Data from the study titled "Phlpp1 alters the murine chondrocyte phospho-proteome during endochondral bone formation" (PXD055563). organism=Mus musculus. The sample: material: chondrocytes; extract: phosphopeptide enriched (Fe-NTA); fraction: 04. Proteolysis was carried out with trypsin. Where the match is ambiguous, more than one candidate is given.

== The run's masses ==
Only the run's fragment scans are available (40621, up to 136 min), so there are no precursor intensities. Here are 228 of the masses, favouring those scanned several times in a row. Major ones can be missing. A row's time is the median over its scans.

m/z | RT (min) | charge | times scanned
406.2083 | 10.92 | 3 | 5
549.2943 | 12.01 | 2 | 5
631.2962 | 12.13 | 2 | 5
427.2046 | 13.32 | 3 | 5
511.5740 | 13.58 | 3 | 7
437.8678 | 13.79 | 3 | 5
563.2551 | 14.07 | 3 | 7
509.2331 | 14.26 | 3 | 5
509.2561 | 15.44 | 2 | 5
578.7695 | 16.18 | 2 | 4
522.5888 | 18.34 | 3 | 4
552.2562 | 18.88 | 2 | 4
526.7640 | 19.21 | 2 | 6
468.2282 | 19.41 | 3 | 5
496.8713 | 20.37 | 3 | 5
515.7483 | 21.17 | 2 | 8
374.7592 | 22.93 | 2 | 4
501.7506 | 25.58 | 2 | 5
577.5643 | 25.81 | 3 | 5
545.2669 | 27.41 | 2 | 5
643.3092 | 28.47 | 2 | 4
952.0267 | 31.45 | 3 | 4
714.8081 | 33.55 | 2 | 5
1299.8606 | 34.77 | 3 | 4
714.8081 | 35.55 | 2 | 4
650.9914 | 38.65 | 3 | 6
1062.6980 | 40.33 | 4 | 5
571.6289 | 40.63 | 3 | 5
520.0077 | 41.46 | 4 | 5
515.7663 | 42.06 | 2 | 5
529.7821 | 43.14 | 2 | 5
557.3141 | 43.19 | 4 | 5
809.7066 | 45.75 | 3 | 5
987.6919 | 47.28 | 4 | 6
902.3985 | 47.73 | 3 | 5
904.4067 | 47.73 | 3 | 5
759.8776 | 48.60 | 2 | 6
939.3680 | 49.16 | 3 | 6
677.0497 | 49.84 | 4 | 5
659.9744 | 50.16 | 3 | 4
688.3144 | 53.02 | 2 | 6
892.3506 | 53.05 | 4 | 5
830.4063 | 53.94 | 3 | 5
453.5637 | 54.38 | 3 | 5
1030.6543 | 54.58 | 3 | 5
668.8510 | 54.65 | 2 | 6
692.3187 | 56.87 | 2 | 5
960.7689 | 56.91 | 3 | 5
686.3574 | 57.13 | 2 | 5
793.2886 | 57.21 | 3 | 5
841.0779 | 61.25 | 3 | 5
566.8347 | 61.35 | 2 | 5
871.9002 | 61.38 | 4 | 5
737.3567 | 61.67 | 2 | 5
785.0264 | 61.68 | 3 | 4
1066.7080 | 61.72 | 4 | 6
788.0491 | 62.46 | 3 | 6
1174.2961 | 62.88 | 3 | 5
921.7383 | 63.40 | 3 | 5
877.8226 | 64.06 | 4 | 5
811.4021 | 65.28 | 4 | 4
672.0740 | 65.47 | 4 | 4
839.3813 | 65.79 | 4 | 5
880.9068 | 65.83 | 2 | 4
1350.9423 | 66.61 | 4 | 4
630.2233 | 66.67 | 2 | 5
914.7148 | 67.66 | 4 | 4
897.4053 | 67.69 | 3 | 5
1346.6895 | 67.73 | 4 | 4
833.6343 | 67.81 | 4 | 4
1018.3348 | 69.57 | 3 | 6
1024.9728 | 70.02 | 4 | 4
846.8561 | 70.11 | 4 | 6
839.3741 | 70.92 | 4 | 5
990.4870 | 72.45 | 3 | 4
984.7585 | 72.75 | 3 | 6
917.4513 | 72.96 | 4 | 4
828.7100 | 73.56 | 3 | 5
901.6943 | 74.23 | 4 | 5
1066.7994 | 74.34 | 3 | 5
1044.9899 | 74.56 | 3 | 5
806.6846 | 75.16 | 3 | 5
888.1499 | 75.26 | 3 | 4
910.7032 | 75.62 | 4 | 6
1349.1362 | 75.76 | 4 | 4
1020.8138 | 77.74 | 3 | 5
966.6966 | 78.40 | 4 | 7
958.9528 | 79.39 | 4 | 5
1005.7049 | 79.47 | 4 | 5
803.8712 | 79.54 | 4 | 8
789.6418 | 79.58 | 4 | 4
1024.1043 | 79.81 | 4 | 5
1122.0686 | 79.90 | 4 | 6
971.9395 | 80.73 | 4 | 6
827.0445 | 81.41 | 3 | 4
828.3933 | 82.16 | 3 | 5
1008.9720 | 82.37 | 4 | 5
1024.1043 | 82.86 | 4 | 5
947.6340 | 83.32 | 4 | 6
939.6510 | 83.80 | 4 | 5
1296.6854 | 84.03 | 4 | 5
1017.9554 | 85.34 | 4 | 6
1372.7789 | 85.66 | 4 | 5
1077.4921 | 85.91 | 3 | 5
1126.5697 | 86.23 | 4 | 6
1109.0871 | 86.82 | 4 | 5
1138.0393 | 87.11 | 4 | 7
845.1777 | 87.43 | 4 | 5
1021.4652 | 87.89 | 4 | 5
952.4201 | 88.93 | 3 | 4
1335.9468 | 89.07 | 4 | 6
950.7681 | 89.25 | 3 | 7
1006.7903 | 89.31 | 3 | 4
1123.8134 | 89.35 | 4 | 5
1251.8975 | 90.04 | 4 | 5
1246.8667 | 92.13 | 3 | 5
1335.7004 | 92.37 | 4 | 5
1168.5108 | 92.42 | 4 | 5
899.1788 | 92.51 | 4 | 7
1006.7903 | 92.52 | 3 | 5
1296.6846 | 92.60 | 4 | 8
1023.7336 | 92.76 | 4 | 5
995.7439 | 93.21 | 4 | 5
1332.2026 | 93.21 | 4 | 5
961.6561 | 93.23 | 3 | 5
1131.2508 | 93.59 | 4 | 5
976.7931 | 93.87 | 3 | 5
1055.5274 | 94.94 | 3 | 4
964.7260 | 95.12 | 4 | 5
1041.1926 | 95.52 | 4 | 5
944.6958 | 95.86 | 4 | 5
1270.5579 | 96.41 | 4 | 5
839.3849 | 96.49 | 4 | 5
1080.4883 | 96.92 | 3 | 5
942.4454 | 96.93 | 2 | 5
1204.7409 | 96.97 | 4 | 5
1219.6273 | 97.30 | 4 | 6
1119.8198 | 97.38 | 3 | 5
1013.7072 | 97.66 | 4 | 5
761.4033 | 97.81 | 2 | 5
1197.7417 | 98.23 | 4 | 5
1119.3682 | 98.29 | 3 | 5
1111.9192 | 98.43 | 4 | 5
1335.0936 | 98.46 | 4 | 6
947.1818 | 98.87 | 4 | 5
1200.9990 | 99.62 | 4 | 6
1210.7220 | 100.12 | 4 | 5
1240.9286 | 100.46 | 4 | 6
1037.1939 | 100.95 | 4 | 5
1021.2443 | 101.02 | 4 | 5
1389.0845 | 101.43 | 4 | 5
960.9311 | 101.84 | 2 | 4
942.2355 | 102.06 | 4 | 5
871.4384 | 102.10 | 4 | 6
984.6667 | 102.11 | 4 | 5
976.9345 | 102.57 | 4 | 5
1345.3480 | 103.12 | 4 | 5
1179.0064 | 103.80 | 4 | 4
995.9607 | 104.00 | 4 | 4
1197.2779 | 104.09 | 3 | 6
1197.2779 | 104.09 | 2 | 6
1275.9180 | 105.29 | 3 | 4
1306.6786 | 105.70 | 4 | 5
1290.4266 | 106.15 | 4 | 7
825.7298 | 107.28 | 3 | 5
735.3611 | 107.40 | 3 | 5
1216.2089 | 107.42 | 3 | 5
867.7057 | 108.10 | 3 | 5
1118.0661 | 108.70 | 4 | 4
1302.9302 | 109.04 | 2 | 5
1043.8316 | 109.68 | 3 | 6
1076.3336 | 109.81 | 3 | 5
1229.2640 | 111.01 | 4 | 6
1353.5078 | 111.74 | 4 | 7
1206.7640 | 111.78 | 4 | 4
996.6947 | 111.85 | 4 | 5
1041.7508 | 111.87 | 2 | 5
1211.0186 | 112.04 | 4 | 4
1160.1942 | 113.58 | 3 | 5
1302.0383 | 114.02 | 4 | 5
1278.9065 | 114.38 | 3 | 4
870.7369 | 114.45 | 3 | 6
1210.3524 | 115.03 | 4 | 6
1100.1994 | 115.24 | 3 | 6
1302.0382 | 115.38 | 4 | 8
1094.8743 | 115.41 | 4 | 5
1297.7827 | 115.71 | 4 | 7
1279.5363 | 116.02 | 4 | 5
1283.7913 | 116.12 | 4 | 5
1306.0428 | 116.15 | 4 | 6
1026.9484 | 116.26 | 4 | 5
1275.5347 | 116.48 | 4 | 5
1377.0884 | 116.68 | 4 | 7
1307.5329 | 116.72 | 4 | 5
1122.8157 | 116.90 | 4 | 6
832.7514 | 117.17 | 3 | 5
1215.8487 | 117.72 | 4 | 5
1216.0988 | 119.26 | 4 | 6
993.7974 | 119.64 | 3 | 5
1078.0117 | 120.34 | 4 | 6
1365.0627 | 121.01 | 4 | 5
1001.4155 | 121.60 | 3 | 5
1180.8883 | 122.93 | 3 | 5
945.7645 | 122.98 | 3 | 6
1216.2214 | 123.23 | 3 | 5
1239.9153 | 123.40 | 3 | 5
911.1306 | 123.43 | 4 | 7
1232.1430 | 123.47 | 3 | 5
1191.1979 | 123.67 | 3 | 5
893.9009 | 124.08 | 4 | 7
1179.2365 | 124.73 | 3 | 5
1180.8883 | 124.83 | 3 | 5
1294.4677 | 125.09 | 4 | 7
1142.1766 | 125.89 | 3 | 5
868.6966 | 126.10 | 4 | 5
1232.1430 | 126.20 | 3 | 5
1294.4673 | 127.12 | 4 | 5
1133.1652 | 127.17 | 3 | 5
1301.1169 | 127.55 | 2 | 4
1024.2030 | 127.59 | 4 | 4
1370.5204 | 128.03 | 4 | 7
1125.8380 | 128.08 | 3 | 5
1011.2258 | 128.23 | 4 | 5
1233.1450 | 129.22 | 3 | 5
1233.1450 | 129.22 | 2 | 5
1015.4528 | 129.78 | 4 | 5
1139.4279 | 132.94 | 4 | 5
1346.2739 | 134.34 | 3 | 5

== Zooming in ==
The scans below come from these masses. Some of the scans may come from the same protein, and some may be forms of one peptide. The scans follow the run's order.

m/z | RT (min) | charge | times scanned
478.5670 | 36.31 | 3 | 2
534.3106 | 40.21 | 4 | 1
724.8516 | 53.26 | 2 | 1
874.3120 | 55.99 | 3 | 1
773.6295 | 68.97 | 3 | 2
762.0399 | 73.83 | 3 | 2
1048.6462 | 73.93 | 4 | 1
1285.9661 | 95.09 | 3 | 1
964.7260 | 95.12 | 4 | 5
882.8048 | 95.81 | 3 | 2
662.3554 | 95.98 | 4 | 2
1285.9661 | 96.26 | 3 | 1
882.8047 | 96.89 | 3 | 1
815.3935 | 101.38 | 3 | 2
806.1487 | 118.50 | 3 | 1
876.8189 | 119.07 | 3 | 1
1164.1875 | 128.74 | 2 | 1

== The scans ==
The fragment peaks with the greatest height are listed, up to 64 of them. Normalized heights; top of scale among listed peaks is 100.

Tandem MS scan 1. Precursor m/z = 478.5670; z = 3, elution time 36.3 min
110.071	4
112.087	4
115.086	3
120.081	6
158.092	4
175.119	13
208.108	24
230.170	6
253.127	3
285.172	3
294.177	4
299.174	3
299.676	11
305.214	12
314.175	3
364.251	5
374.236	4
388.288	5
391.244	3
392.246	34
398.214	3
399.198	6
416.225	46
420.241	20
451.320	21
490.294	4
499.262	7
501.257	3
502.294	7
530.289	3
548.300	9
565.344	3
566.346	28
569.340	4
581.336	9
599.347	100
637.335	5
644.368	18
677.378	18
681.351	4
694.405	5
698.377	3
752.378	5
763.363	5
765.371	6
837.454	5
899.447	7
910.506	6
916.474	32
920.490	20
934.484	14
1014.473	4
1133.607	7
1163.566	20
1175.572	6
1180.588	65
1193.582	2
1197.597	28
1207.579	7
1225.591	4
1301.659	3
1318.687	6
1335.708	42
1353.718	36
Possible peptides: {"(tmtpro)-DFNRT(ph)PGSR": "99%"}
Protein: Pumilio homolog 2 (Pum2, Q80U58)
Peaks accounted for:
m/z 112.087: imm. R-NH3
m/z 120.081: imm. F
m/z 158.092: y1-NH3
m/z 175.119: y1
m/z 305.214: whole tag
m/z 392.246: a1
m/z 398.214: y4-H2O
m/z 399.198: y4-NH3
m/z 416.225: y4
m/z 420.241: b1
m/z 499.262: y5-H3PO4
m/z 681.351: b3
m/z 837.454: b4
m/z 916.474: y8-H3PO4
m/z 920.490: b5-H3PO4

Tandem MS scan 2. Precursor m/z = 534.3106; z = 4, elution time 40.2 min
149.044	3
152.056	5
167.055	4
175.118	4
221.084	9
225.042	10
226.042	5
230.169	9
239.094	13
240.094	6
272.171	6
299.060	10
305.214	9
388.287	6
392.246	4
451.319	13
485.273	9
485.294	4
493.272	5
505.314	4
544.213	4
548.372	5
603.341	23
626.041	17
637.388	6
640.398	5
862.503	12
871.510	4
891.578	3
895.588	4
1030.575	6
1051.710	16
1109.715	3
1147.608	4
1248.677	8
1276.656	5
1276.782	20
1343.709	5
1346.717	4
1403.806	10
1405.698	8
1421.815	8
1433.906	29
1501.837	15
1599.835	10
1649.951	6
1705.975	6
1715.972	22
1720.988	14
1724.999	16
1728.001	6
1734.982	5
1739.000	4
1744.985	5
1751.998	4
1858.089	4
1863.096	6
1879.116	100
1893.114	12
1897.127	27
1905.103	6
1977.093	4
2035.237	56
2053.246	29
Possible peptides: {"(tmtpro)-SQT(ph)PERPAK(tmtpro)K(tmtpro)": "90%"}
Protein: Nuclear envelope pore membrane protein POM 121 (Pom121, Q8K3Z9)
Peaks accounted for:
m/z 305.214: whole tag
m/z 392.246: b1
m/z 451.319: y1
m/z 493.272: b6-H3PO4(2+)
m/z 603.341: b3-H3PO4
m/z 1051.710: y4
m/z 1433.906: y7
m/z 1724.999: y9-H2O

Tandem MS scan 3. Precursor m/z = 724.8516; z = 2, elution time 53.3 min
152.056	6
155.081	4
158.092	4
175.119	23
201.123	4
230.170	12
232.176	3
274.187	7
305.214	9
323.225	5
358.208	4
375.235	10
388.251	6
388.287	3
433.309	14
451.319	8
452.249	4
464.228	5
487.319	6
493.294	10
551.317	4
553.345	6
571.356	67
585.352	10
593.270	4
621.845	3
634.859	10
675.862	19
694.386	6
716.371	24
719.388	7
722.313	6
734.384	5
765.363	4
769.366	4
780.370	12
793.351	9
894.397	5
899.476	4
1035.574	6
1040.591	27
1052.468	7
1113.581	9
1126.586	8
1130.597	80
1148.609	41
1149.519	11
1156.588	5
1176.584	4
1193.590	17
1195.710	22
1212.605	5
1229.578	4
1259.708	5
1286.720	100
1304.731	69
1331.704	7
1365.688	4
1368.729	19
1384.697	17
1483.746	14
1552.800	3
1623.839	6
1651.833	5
Possible peptides: {"(tmtpro)-M(ox)VC(cam)S(ph)PVTVR": "99%"}
Protein: Nuclear envelope pore membrane protein POM 121 (Pom121, Q8K3Z9)
Peaks accounted for:
m/z 158.092: y1-NH3
m/z 175.119: y1
m/z 274.187: y2
m/z 305.214: whole tag
m/z 358.208: y3-NH3
m/z 375.235: y3
m/z 452.249: b1
m/z 487.319: b2-CH4SO
m/z 551.317: b2
m/z 553.345: y5-H2O
m/z 571.356: y5
m/z 675.862: parent-H3PO4(2+)
m/z 780.370: b4-H3PO4
m/z 899.476: y8-H3PO4

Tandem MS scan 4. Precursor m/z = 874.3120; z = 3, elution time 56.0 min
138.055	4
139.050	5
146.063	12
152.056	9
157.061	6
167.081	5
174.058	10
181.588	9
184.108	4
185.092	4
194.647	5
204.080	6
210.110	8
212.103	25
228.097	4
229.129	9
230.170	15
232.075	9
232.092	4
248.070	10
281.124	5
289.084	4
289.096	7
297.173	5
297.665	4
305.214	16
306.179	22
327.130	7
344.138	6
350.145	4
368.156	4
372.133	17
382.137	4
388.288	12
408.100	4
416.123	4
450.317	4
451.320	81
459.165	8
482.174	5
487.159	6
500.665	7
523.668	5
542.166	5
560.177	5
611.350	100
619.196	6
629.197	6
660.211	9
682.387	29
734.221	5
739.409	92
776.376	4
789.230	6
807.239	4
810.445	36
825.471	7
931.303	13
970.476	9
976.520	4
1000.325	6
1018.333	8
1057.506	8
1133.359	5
Possible peptides: {"(ac)-MDPNC(cam)SC(cam)ASDGS(ph)C(cam)SC(cam)AGAC(cam)K(tmtpro)": "50%", "(ac)-MDPNC(cam)SC(cam)AS(ph)DGSC(cam)SC(cam)AGAC(cam)K(tmtpro)": "25%", "(ac)-MDPNC(cam)S(ph)C(cam)ASDGSC(cam)SC(cam)AGAC(cam)K(tmtpro)": "20%"}
Protein: Metallothionein-2 (Mt2, P02798)
Peaks accounted for, assuming the first:
m/z 146.063: a1
m/z 174.058: b1
m/z 184.108: int PN-CO
m/z 204.080: int C(cam)A-CO
m/z 212.103: int PN
m/z 232.075: int C(cam)A
m/z 248.070: int C(cam)S
m/z 289.084: b2
m/z 289.096: int C(cam)AG
m/z 297.665: y2-NH3(2+)
m/z 305.214: whole tag
m/z 306.179: y2(2+)
m/z 327.130: int DPN
m/z 372.133: int PNC(cam)
m/z 408.100: int C(cam)SC(cam)
m/z 451.320: y1
m/z 459.165: int PNC(cam)S
m/z 482.174: b4-H2O
m/z 487.159: int DPNC(cam)
m/z 611.350: y2
m/z 619.196: int PNC(cam)SC(cam)
m/z 660.211: b5
m/z 682.387: y3
m/z 739.409: y4
m/z 810.445: y5
m/z 970.476: y6
m/z 1057.506: y7

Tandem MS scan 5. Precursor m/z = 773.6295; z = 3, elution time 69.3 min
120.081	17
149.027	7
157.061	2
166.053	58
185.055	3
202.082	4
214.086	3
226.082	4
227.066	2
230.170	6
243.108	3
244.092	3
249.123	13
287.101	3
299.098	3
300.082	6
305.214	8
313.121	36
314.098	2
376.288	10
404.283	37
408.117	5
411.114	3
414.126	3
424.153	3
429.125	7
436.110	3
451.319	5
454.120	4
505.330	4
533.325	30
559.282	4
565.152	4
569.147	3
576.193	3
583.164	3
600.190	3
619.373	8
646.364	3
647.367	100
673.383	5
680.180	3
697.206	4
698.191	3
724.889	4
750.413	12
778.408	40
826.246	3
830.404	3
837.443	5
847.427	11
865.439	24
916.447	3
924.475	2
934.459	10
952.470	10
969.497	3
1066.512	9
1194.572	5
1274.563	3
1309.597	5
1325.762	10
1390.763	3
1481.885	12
Possible peptides: {"(tmtpro)-VENMSSNQDGNDS(ph)DEFM(ox)": "99%"}
Protein: Coiled-coil domain-containing protein 25 (Ccdc25, Q78PG9)
Peaks accounted for:
m/z 120.081: imm. F
m/z 166.053: y1
m/z 202.082: int SN
m/z 226.082: int EN-H2O
m/z 243.108: int NQ
m/z 244.092: int EN
m/z 249.123: y2-CH4SO
m/z 305.214: whole tag
m/z 313.121: y2
m/z 376.288: a1
m/z 404.283: b1
m/z 424.153: y3-H2O
m/z 505.330: a2
m/z 533.325: b2
m/z 619.373: a3
m/z 647.367: b3
m/z 750.413: a4
m/z 778.408: b4
m/z 837.443: a5
m/z 847.427: b5-H2O
m/z 865.439: b5
m/z 924.475: a6
m/z 934.459: b6-H2O
m/z 952.470: b6
m/z 1066.512: b7
m/z 1194.572: b8
m/z 1309.597: b9

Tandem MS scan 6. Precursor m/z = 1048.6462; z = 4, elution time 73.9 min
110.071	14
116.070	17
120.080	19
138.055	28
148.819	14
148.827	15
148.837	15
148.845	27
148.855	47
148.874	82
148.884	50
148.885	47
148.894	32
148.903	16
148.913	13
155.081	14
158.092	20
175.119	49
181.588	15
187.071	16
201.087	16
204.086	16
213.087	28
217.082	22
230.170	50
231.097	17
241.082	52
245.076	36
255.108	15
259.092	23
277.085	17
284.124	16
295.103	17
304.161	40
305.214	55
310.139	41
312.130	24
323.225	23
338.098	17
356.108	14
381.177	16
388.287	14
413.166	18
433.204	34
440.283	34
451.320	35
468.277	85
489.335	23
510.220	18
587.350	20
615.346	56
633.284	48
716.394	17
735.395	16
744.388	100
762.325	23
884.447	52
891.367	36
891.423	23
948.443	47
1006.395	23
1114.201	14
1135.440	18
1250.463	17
Possible peptides: {"(tmtpro)-YFEM(ox)GPPDAEEEEGS(ph)GQGEEDEEDEDEEAEEER": "90%"}
Protein: Nischarin (Nisch, Q80TM9)
Peaks accounted for:
m/z 120.080: imm. F
m/z 158.092: y1-NH3
m/z 175.119: y1
m/z 284.124: int PDA
m/z 304.161: y2
m/z 305.214: whole tag
m/z 310.139: int PPD
m/z 381.177: int PPDA
m/z 413.166: int PDAE
m/z 433.204: y3
m/z 440.283: a1
m/z 468.277: b1
m/z 510.220: int PPDAE
m/z 587.350: a2
m/z 615.346: b2
m/z 633.284: y5
m/z 716.394: a3
m/z 744.388: b3
m/z 762.325: y6
m/z 884.447: b5-CH4SO
m/z 891.367: y7
m/z 891.423: b4
m/z 948.443: b5
m/z 1006.395: y8
m/z 1135.440: y9
m/z 1250.463: y10

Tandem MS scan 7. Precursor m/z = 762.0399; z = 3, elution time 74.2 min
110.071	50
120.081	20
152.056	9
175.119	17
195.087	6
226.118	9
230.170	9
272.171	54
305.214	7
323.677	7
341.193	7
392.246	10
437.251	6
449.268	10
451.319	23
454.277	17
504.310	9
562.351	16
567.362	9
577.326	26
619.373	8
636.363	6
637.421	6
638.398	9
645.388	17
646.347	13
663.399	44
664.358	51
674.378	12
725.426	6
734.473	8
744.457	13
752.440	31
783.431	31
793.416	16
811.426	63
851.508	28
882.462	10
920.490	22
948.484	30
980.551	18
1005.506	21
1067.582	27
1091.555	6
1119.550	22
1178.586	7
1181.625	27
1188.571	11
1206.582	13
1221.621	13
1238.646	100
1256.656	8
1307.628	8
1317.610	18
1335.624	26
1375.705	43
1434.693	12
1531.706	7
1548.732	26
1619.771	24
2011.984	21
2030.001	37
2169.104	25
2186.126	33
Possible peptides: {"(tmtpro)-SGQSFHGNSEVNAILS(ph)PR": "99%"}
Protein: Pumilio homolog 2 (Pum2, Q80U58)
Peaks accounted for:
m/z 110.071: imm. H
m/z 120.081: imm. F
m/z 175.119: y1
m/z 195.087: int HG
m/z 272.171: y2
m/z 305.214: whole tag
m/z 341.193: y3-H3PO4
m/z 392.246: b1
m/z 449.268: b2
m/z 454.277: y4-H3PO4
m/z 567.362: y5-H3PO4
m/z 577.326: b3
m/z 636.363: a4
m/z 638.398: y6-H3PO4
m/z 646.347: b4-H2O
m/z 664.358: b4
m/z 752.440: y7-H3PO4
m/z 783.431: a5
m/z 793.416: b5-H2O
m/z 811.426: b5
m/z 851.508: y8-H3PO4
m/z 920.490: a6
m/z 948.484: b6
m/z 980.551: y9-H3PO4
m/z 1005.506: b7
m/z 1067.582: y10-H3PO4
m/z 1091.555: a8
m/z 1119.550: b8
m/z 1178.586: a9
m/z 1181.625: y11-H3PO4
m/z 1188.571: b9-H2O
m/z 1206.582: b9
m/z 1238.646: y12-H3PO4
m/z 1307.628: a10
m/z 1317.610: b10-H2O
m/z 1335.624: b10
m/z 1375.705: y13-H3PO4
m/z 1434.693: b11
m/z 1531.706: b12-NH3
m/z 1548.732: b12
m/z 1619.771: b13

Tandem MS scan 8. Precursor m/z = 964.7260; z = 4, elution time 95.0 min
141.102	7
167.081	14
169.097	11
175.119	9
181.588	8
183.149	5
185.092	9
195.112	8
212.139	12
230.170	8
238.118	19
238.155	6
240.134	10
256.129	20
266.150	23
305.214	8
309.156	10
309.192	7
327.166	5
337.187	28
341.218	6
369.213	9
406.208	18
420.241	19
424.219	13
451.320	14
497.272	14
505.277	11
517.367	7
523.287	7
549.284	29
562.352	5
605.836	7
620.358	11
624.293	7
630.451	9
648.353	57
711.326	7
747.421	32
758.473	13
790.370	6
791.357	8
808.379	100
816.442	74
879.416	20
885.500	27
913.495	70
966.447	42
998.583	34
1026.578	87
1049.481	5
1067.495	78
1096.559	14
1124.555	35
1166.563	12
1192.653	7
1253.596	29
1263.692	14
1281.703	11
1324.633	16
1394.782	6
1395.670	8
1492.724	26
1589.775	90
Possible peptides: {"(tmtpro)-DEVVS(ph)PLPSALQGSSGSLSAPPAASVTSAPSTSSSSR": "99%"}
Protein: 7SK snRNA methylphosphate capping enzyme (Mepce, Q8K3A9)
Peaks accounted for:
m/z 141.102: int AP-CO
m/z 167.081: int PS-H2O
m/z 169.097: int AP
m/z 175.119: y1
m/z 185.092: int PS
m/z 195.112: int PP
m/z 238.118: int PSA-H2O
m/z 240.134: int PAA
m/z 256.129: int PSA
m/z 266.150: int APP
m/z 305.214: whole tag
m/z 327.166: int PAAS
m/z 337.187: int APPA
m/z 369.213: int LPSA
m/z 420.241: b1
m/z 424.219: int PPAAS
m/z 497.272: int PSALQ
m/z 523.287: int PPAASV
m/z 549.284: b2
m/z 620.358: a3
m/z 624.293: y6
m/z 648.353: b3
m/z 711.326: y7
m/z 747.421: b4
m/z 790.370: y8-H2O
m/z 791.357: y8-NH3
m/z 808.379: y8
m/z 816.442: b5-H3PO4
m/z 879.416: y9
m/z 913.495: b6-H3PO4
m/z 966.447: y10
m/z 1026.578: b7-H3PO4
m/z 1049.481: y11-H2O
m/z 1067.495: y11
m/z 1096.559: a7
m/z 1124.555: b7
m/z 1166.563: y12
m/z 1253.596: y13
m/z 1281.703: b10-H3PO4
m/z 1324.633: y14
m/z 1394.782: b11-H3PO4
m/z 1395.670: y15
m/z 1492.724: y16
m/z 1589.775: y17

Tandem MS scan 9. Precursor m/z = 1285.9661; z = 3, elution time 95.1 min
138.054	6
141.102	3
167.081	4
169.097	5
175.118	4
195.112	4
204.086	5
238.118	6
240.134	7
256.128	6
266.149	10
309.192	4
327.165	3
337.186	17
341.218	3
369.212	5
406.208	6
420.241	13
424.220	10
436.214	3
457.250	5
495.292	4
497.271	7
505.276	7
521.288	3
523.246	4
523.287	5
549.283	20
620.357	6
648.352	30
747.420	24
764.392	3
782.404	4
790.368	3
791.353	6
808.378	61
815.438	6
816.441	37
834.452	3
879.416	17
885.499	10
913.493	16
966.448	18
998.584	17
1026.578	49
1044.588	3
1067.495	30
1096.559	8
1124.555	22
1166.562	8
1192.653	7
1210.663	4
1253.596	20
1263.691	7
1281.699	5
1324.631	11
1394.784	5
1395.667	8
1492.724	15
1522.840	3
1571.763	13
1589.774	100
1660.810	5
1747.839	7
Same neutral mass as scan 8, in a different charge state and at about the same time. Shared peaks include that scan's y10, y11, y12, y13, y14, y15, y16 and y17.
Possible peptides: {"(tmtpro)-DEVVS(ph)PLPSALQGSSGSLSAPPAASVTSAPSTSSSSR": "99%"}
Protein: 7SK snRNA methylphosphate capping enzyme (Mepce, Q8K3A9)
Peaks accounted for:
m/z 141.102: int AP-CO
m/z 169.097: int AP
m/z 175.118: y1
m/z 195.112: int PP
m/z 238.118: int PSA-H2O
m/z 240.134: int PAA
m/z 256.128: int PSA
m/z 266.149: int APP
m/z 327.165: int PAAS
m/z 337.186: int APPA
m/z 369.212: int LPSA
m/z 420.241: b1
m/z 424.220: int PPAAS
m/z 436.214: y4
m/z 497.271: int PSALQ
m/z 521.288: a2
m/z 523.246: y5
m/z 523.287: int PPAASV
m/z 549.283: b2
m/z 620.357: a3
m/z 648.352: b3
m/z 747.420: b4
m/z 790.368: y8-H2O
m/z 791.353: y8-NH3
m/z 808.378: y8
m/z 816.441: b5-H3PO4
m/z 879.416: y9
m/z 913.493: b6-H3PO4
m/z 966.448: y10
m/z 1026.578: b7-H3PO4
m/z 1067.495: y11
m/z 1096.559: a7
m/z 1124.555: b7
m/z 1166.562: y12
m/z 1210.663: b9-H3PO4
m/z 1253.596: y13
m/z 1281.699: b10-H3PO4
m/z 1324.631: y14
m/z 1394.784: b11-H3PO4
m/z 1395.667: y15
m/z 1492.724: y16
m/z 1522.840: b12-H3PO4
m/z 1571.763: y17-H2O
m/z 1589.774: y17
m/z 1660.810: y18
m/z 1747.839: y19

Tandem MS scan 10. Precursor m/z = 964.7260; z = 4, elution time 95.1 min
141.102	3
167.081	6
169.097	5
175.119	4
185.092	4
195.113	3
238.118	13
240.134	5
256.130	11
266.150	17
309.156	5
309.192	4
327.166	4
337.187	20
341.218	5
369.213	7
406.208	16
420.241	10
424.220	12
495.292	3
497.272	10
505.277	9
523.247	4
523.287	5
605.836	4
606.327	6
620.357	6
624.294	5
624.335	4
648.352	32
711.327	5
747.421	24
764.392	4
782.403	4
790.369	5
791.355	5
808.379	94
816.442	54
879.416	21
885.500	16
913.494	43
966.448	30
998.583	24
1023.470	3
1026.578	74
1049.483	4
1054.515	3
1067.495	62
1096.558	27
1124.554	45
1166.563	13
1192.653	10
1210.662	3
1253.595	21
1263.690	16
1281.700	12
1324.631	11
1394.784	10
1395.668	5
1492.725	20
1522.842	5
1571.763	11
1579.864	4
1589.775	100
The same precursor as scan 8 and at about the same time. Shared peaks include that scan's y10, y11, y12, y13, y14, y15, y16 and y17.
Possible peptides: {"(tmtpro)-DEVVS(ph)PLPSALQGSSGSLSAPPAASVTSAPSTSSSSR": "99%"}
Protein: 7SK snRNA methylphosphate capping enzyme (Mepce, Q8K3A9)
Peaks accounted for:
m/z 141.102: int AP-CO
m/z 167.081: int PS-H2O
m/z 169.097: int AP
m/z 175.119: y1
m/z 185.092: int PS
m/z 195.113: int PP
m/z 238.118: int PSA-H2O
m/z 240.134: int PAA
m/z 256.130: int PSA
m/z 266.150: int APP
m/z 327.166: int PAAS
m/z 337.187: int APPA
m/z 369.213: int LPSA
m/z 420.241: b1
m/z 424.220: int PPAAS
m/z 497.272: int PSALQ
m/z 523.247: y5
m/z 523.287: int PPAASV
m/z 620.357: a3
m/z 624.294: y6
m/z 648.352: b3
m/z 711.327: y7
m/z 747.421: b4
m/z 790.369: y8-H2O
m/z 791.355: y8-NH3
m/z 808.379: y8
m/z 816.442: b5-H3PO4
m/z 879.416: y9
m/z 913.494: b6-H3PO4
m/z 966.448: y10
m/z 1026.578: b7-H3PO4
m/z 1049.483: y11-H2O
m/z 1067.495: y11
m/z 1096.558: a7
m/z 1124.554: b7
m/z 1166.563: y12
m/z 1210.662: b9-H3PO4
m/z 1253.595: y13
m/z 1281.700: b10-H3PO4
m/z 1324.631: y14
m/z 1394.784: b11-H3PO4
m/z 1395.668: y15
m/z 1492.725: y16
m/z 1522.842: b12-H3PO4
m/z 1571.763: y17-H2O
m/z 1579.864: b13-H3PO4
m/z 1589.775: y17

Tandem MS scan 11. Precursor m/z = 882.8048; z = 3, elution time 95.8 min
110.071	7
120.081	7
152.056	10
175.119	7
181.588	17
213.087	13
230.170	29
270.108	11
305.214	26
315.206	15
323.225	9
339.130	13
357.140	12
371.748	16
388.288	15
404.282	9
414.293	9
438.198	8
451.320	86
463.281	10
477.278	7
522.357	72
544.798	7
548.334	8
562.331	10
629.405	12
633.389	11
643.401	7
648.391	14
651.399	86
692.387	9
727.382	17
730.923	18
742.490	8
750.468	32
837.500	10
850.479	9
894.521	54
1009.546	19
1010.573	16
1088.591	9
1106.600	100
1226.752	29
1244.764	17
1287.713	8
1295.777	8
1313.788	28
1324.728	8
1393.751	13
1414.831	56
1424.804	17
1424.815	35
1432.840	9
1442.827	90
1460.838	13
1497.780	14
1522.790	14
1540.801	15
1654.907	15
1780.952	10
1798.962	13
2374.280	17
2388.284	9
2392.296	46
Possible peptides: {"(tmtpro)-VRS(ph)LLGLSNSEPN(deam)GSVEAK(tmtpro)": "90%"}
Protein: Striatin-3 (Strn3, Q9ERG2)
Peaks accounted for:
m/z 213.087: int PN(deam)
m/z 270.108: int PN(deam)G
m/z 305.214: whole tag
m/z 315.206: b3-H3PO4(2+)
m/z 357.140: int PN(deam)GS
m/z 371.748: b4-H3PO4(2+)
m/z 404.282: b1
m/z 451.320: y1
m/z 477.278: b5(2+)
m/z 522.357: y2
m/z 544.798: y8-H2O(2+)
m/z 562.331: b7(2+)
m/z 629.405: b3-H3PO4
m/z 633.389: y3-H2O
m/z 651.399: y3
m/z 727.382: b3
m/z 742.490: b4-H3PO4
m/z 750.468: y4
m/z 837.500: y5
m/z 894.521: y6
m/z 1009.546: y7
m/z 1010.573: b6
m/z 1088.591: y8-H2O
m/z 1106.600: y8
m/z 1226.752: b9-H3PO4
m/z 1313.788: b10-H3PO4
m/z 1324.728: b9
m/z 1393.751: b10-H2O
m/z 1442.827: b11-H3PO4
m/z 1522.790: b11-H2O
m/z 1540.801: b11
m/z 1654.907: b13-H3PO4
m/z 1798.962: b15-H3PO4

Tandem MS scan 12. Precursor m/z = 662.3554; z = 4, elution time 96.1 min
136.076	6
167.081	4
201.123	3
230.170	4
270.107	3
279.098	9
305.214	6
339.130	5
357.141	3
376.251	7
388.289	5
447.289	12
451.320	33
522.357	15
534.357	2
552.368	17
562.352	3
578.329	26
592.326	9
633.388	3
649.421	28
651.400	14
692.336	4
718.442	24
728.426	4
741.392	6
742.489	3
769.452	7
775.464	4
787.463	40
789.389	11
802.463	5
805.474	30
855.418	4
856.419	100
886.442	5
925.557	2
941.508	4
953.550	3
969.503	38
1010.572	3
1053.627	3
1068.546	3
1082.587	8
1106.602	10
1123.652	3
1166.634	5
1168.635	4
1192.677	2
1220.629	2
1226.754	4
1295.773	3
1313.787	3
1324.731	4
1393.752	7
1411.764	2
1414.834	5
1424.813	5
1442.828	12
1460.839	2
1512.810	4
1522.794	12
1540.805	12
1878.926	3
The same neutral mass as scan 11, in a different charge state and at about the same time. Recurring here: that scan's b6, b9, b11, y1, y2, y3 and y8.
Possible peptides: {"(tmtpro)-VRS(ph)LLGLSNSEPN(deam)GSVEAK(tmtpro)": "90%"}
Protein: Striatin-3 (Strn3, Q9ERG2)
Peaks accounted for:
m/z 270.107: int PN(deam)G
m/z 305.214: whole tag
m/z 357.141: int PN(deam)GS
m/z 451.320: y1
m/z 522.357: y2
m/z 633.388: y3-H2O
m/z 651.400: y3
m/z 742.489: b4-H3PO4
m/z 925.557: a5
m/z 953.550: b5
m/z 1010.572: b6
m/z 1106.602: y8
m/z 1123.652: b7
m/z 1192.677: b8-H2O
m/z 1226.754: b9-H3PO4
m/z 1313.787: b10-H3PO4
m/z 1324.731: b9
m/z 1393.752: b10-H2O
m/z 1411.764: b10
m/z 1442.828: b11-H3PO4
m/z 1512.810: a11
m/z 1522.794: b11-H2O
m/z 1540.805: b11
m/z 1878.926: b15-H2O

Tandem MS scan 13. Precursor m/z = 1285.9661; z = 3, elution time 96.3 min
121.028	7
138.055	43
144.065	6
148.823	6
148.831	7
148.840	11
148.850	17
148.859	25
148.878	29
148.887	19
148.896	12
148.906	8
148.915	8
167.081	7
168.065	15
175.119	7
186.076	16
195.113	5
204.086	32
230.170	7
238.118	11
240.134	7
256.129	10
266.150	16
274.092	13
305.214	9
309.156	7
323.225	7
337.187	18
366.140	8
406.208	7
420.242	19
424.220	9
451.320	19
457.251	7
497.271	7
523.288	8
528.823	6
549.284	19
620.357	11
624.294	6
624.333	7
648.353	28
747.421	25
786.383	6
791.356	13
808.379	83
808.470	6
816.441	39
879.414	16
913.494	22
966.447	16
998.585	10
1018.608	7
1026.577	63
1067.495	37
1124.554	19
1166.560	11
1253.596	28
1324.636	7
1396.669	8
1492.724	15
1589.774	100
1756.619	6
Same precursor as scan 9. Shared peaks include scan 9's y9, y10, y11, y12, y13, y14, y16 and y17.
Possible peptides: {"(tmtpro)-DEVVS(ph)PLPSALQGSSGSLSAPPAASVTSAPSTSSSSR": "99%"}
Protein: 7SK snRNA methylphosphate capping enzyme (Mepce, Q8K3A9)
Peaks accounted for:
m/z 175.119: y1
m/z 195.113: int PP
m/z 238.118: int PSA-H2O
m/z 240.134: int PAA
m/z 256.129: int PSA
m/z 266.150: int APP
m/z 305.214: whole tag
m/z 337.187: int APPA
m/z 366.140: int VVS(ph)
m/z 420.242: b1
m/z 424.220: int PPAAS
m/z 497.271: int PSALQ
m/z 523.288: int PPAASV
m/z 549.284: b2
m/z 620.357: a3
m/z 624.294: y6
m/z 648.353: b3
m/z 747.421: b4
m/z 786.383: y17-H2O(2+)
m/z 791.356: y8-NH3
m/z 808.379: y8
m/z 816.441: b5-H3PO4
m/z 879.414: y9
m/z 913.494: b6-H3PO4
m/z 966.447: y10
m/z 1026.577: b7-H3PO4
m/z 1067.495: y11
m/z 1124.554: b7
m/z 1166.560: y12
m/z 1253.596: y13
m/z 1324.636: y14
m/z 1492.724: y16
m/z 1589.774: y17

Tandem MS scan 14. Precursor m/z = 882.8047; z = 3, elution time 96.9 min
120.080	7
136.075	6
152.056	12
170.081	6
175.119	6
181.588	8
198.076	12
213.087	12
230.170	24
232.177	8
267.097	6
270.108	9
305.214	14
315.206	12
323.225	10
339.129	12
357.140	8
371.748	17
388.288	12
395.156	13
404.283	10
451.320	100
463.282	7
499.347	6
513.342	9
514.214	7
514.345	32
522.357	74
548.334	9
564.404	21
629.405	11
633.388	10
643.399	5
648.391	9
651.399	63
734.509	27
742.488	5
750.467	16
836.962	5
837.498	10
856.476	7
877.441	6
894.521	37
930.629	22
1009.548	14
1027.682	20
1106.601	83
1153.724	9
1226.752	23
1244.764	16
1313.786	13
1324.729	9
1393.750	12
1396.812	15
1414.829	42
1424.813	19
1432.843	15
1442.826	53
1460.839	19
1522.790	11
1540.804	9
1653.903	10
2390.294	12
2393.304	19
Same neutral mass as scan 12, in a different charge state. Recurring here: scan 12's b9, b11, y1, y2, y3 and y8.
Possible peptides: {"(tmtpro)-VRS(ph)LLGLSNSEPN(deam)GSVEAK(tmtpro)": "90%"}
Protein: Striatin-3 (Strn3, Q9ERG2)
Peaks accounted for:
m/z 213.087: int PN(deam)
m/z 270.108: int PN(deam)G
m/z 305.214: whole tag
m/z 315.206: b3-H3PO4(2+)
m/z 357.140: int PN(deam)GS
m/z 371.748: b4-H3PO4(2+)
m/z 404.283: b1
m/z 451.320: y1
m/z 513.342: b7-H3PO4(2+)
m/z 522.357: y2
m/z 629.405: b3-H3PO4
m/z 633.388: y3-H2O
m/z 651.399: y3
m/z 742.488: b4-H3PO4
m/z 750.467: y4
m/z 837.498: y5
m/z 894.521: y6
m/z 1009.548: y7
m/z 1106.601: y8
m/z 1226.752: b9-H3PO4
m/z 1313.786: b10-H3PO4
m/z 1324.729: b9
m/z 1393.750: b10-H2O
m/z 1442.826: b11-H3PO4
m/z 1522.790: b11-H2O
m/z 1540.804: b11

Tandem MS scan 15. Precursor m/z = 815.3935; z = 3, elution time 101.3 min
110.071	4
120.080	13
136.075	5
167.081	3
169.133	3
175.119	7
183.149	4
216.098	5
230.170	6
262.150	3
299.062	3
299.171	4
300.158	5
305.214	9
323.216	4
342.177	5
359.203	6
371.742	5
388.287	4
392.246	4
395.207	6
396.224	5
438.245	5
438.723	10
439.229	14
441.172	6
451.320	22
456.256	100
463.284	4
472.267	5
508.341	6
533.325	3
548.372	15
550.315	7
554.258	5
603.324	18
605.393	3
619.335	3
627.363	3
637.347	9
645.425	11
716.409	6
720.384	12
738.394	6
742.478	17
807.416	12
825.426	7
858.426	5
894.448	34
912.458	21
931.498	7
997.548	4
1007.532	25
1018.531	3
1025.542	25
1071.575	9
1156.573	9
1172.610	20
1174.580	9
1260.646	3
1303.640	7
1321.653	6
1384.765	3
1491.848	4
Possible peptides: {"(tmtpro)-SASSTSSLFSS(ph)SSQLFPPSR": "60%", "(tmtpro)-SASSTSSLFS(ph)SSSQLFPPSR": "30%", "(tmtpro)-SASSTSSLFSSS(ph)SQLFPPSR": "5%"}
Protein: Pumilio homolog 2 (Pum2, Q80U58)
Peaks accounted for, assuming the first:
m/z 120.080: imm. F
m/z 175.119: y1
m/z 216.098: int SQ
m/z 262.150: y2
m/z 305.214: whole tag
m/z 342.177: y3-NH3
m/z 359.203: y3
m/z 392.246: b1
m/z 438.245: y4-H2O
m/z 439.229: y4-NH3
m/z 456.256: y4
m/z 463.284: b2
m/z 550.315: b3
m/z 603.324: y5
m/z 619.335: b4-H2O
m/z 637.347: b4
m/z 716.409: y6
m/z 720.384: b5-H2O
m/z 738.394: b5
m/z 807.416: b6-H2O
m/z 825.426: b6
m/z 894.448: b7-H2O
m/z 912.458: b7
m/z 931.498: y8
m/z 997.548: a8
m/z 1007.532: b8-H2O
m/z 1018.531: y9
m/z 1025.542: b8
m/z 1172.610: b9
m/z 1174.580: y11-H3PO4
m/z 1321.653: y12-H3PO4

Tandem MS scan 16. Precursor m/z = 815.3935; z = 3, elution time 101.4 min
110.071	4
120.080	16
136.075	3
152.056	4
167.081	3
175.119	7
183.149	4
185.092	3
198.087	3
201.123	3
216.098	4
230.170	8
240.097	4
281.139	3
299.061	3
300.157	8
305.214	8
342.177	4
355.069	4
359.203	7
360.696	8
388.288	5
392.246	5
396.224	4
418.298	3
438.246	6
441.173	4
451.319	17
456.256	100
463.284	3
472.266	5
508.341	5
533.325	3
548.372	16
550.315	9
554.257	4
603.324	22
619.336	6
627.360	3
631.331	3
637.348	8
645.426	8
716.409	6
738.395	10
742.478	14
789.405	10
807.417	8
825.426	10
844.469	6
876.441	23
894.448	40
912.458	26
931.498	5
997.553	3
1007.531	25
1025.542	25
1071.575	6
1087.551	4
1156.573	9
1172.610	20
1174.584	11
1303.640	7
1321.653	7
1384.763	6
Possible peptides: {"(tmtpro)-SASSTSSLFSSS(ph)SQLFPPSR": "55%", "(tmtpro)-SASSTSSLFSS(ph)SSQLFPPSR": "30%", "(tmtpro)-SASSTSSLFS(ph)SSSQLFPPSR": "10%"}
Protein: Pumilio homolog 2 (Pum2, Q80U58)
Peaks accounted for, assuming the first:
m/z 120.080: imm. F
m/z 167.081: int PS-H2O
m/z 175.119: y1
m/z 185.092: int PS
m/z 198.087: int SQ-H2O
m/z 201.123: int SL
m/z 216.098: int SQ
m/z 305.214: whole tag
m/z 342.177: y3-NH3
m/z 359.203: y3
m/z 392.246: b1
m/z 438.246: y4-H2O
m/z 456.256: y4
m/z 463.284: b2
m/z 550.315: b3
m/z 603.324: y5
m/z 619.336: b4-H2O
m/z 637.348: b4
m/z 716.409: y6
m/z 738.395: b5
m/z 807.417: b6-H2O
m/z 825.426: b6
m/z 844.469: y7
m/z 894.448: b7-H2O
m/z 912.458: b7
m/z 931.498: y8
m/z 997.553: a8
m/z 1007.531: b8-H2O
m/z 1025.542: b8
m/z 1087.551: y10-H3PO4
m/z 1172.610: b9
m/z 1174.584: y11-H3PO4
m/z 1321.653: y12-H3PO4

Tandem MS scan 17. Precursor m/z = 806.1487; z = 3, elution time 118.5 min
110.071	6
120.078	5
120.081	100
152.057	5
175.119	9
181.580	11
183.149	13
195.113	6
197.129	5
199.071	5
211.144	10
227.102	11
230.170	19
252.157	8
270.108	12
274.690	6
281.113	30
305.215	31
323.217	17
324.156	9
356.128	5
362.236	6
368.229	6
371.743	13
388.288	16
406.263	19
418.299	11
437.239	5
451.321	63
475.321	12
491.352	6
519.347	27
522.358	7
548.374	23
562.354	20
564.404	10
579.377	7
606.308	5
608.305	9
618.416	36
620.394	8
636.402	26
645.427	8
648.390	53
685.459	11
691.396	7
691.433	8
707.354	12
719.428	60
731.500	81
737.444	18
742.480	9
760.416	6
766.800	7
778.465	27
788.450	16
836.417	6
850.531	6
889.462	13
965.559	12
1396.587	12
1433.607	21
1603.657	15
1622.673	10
Possible peptides: {"(tmtpro)-LTVLPPELGNLDLTGQK(tmtpro)": "99%"}
Protein: Ras suppressor protein 1 (Rsu1, Q01730)
Peaks accounted for:
m/z 305.215: whole tag
m/z 324.156: int PPE
m/z 418.299: b1
m/z 437.239: int LPPE
m/z 451.321: y1
m/z 491.352: a2
m/z 519.347: b2
m/z 562.354: y2-NH3
m/z 579.377: y2
m/z 608.305: int PPELGN
m/z 618.416: b3
m/z 636.402: y3
m/z 731.500: b4
m/z 737.444: y4
m/z 850.531: y5
m/z 965.559: y6

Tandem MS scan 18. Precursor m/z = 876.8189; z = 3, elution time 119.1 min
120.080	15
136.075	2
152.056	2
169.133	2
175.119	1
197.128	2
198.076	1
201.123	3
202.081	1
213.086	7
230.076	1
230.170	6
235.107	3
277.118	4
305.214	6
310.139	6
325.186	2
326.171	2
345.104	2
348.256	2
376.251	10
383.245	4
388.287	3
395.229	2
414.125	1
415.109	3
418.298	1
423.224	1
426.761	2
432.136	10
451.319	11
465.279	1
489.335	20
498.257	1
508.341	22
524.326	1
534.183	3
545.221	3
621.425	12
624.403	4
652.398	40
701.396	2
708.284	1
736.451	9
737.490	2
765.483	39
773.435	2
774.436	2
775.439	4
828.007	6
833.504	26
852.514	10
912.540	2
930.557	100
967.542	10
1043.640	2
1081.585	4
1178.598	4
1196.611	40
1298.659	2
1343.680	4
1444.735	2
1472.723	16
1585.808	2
Possible peptides: {"(tmtpro)-ALYLSDNDFEILPPDIGK(tmtpro)": "99%"}
Protein: Ras suppressor protein 1 (Rsu1, Q01730)
Peaks accounted for:
m/z 120.080: imm. F
m/z 136.075: imm. Y
m/z 201.123: int LS
m/z 202.081: int DN-CO
m/z 213.086: int PD
m/z 230.076: int DN
m/z 277.118: int FE
m/z 305.214: whole tag
m/z 310.139: int PPD
m/z 326.171: int PDI
m/z 345.104: int DND
m/z 348.256: a1
m/z 376.251: b1
m/z 423.224: int LPPD
m/z 432.136: int SDND
m/z 451.319: y1
m/z 489.335: b2
m/z 508.341: y2
m/z 621.425: y3
m/z 624.403: a3
m/z 652.398: b3
m/z 736.451: y4
m/z 737.490: a4
m/z 765.483: b4
m/z 774.436: y11(2+)
m/z 833.504: y5
m/z 852.514: b5
m/z 912.540: y6-H2O
m/z 930.557: y6
m/z 967.542: b6
m/z 1043.640: y7
m/z 1081.585: b7
m/z 1178.598: b8-H2O
m/z 1196.611: b8
m/z 1343.680: b9
m/z 1444.735: a10
m/z 1472.723: b10
m/z 1585.808: b11

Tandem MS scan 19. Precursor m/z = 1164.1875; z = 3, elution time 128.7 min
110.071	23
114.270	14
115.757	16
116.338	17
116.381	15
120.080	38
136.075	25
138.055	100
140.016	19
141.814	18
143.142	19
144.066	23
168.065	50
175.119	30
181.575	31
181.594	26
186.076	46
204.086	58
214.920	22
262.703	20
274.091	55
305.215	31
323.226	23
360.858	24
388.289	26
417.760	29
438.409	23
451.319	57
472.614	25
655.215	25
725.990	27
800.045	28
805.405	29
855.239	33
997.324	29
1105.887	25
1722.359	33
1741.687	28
Possible peptides: no confident match

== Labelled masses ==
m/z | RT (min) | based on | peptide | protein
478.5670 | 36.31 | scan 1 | (tmtpro)-DFNRT(ph)PGSR | Pum2
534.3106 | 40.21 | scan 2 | (tmtpro)-SQT(ph)PERPAK(tmtpro)K(tmtpro) | Pom121
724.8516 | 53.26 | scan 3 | (tmtpro)-M(ox)VC(cam)S(ph)PVTVR | Pom121
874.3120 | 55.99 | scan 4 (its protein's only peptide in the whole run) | (ac)-MDPNC(cam)SC(cam)ASDGS(ph)C(cam)SC(cam)AGAC(cam)K(tmtpro) (site uncertain) | Mt2 (rests on one peptide)
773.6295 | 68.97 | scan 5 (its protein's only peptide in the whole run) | (tmtpro)-VENMSSNQDGNDS(ph)DEFM(ox) | Ccdc25 (rests on one peptide)
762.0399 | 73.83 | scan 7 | (tmtpro)-SGQSFHGNSEVNAILS(ph)PR | Pum2
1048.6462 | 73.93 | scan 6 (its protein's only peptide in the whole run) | (tmtpro)-YFEM(ox)GPPDAEEEEGS(ph)GQGEEDEEDEDEEAEEER | Nisch (rests on one peptide)
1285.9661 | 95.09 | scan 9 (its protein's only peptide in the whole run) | (tmtpro)-DEVVS(ph)PLPSALQGSSGSLSAPPAASVTSAPSTSSSSR | Mepce (rests on one peptide)
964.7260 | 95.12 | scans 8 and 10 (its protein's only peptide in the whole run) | (tmtpro)-DEVVS(ph)PLPSALQGSSGSLSAPPAASVTSAPSTSSSSR | Mepce (rests on one peptide)
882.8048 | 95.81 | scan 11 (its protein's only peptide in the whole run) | (tmtpro)-VRS(ph)LLGLSNSEPN(deam)GSVEAK(tmtpro) | Strn3 (rests on one peptide)
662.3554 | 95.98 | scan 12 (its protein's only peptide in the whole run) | (tmtpro)-VRS(ph)LLGLSNSEPN(deam)GSVEAK(tmtpro) | Strn3 (rests on one peptide)
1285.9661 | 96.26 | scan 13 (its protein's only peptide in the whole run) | (tmtpro)-DEVVS(ph)PLPSALQGSSGSLSAPPAASVTSAPSTSSSSR | Mepce (rests on one peptide)
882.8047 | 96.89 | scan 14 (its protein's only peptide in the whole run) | (tmtpro)-VRS(ph)LLGLSNSEPN(deam)GSVEAK(tmtpro) | Strn3 (rests on one peptide)
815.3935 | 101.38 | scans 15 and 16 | (tmtpro)-SASSTSSLFSS(ph)SSQLFPPSR (site uncertain) | Pum2
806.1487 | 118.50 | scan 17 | (tmtpro)-LTVLPPELGNLDLTGQK(tmtpro) | Rsu1
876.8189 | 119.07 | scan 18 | (tmtpro)-ALYLSDNDFEILPPDIGK(tmtpro) | Rsu1
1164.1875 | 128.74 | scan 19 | unknown | -

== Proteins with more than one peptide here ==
- Scans 1, 7, 15 and 16: 3 peptides of Pumilio homolog 2 (Pum2, Q80U58). These scans cover residues 67-84, 170-178 and 675-694 of its 1066 residues.
- Scans 2 and 3: 2 peptides of Nuclear envelope pore membrane protein POM 121 (Pom121, Q8K3Z9). These scans cover residues 241-249 and 419-428 of its 1200 residues.
- Scans 17 and 18: 2 peptides of Ras suppressor protein 1 (Rsu1, Q01730). These scans cover residues 138-155 and 192-208 of its 277 residues.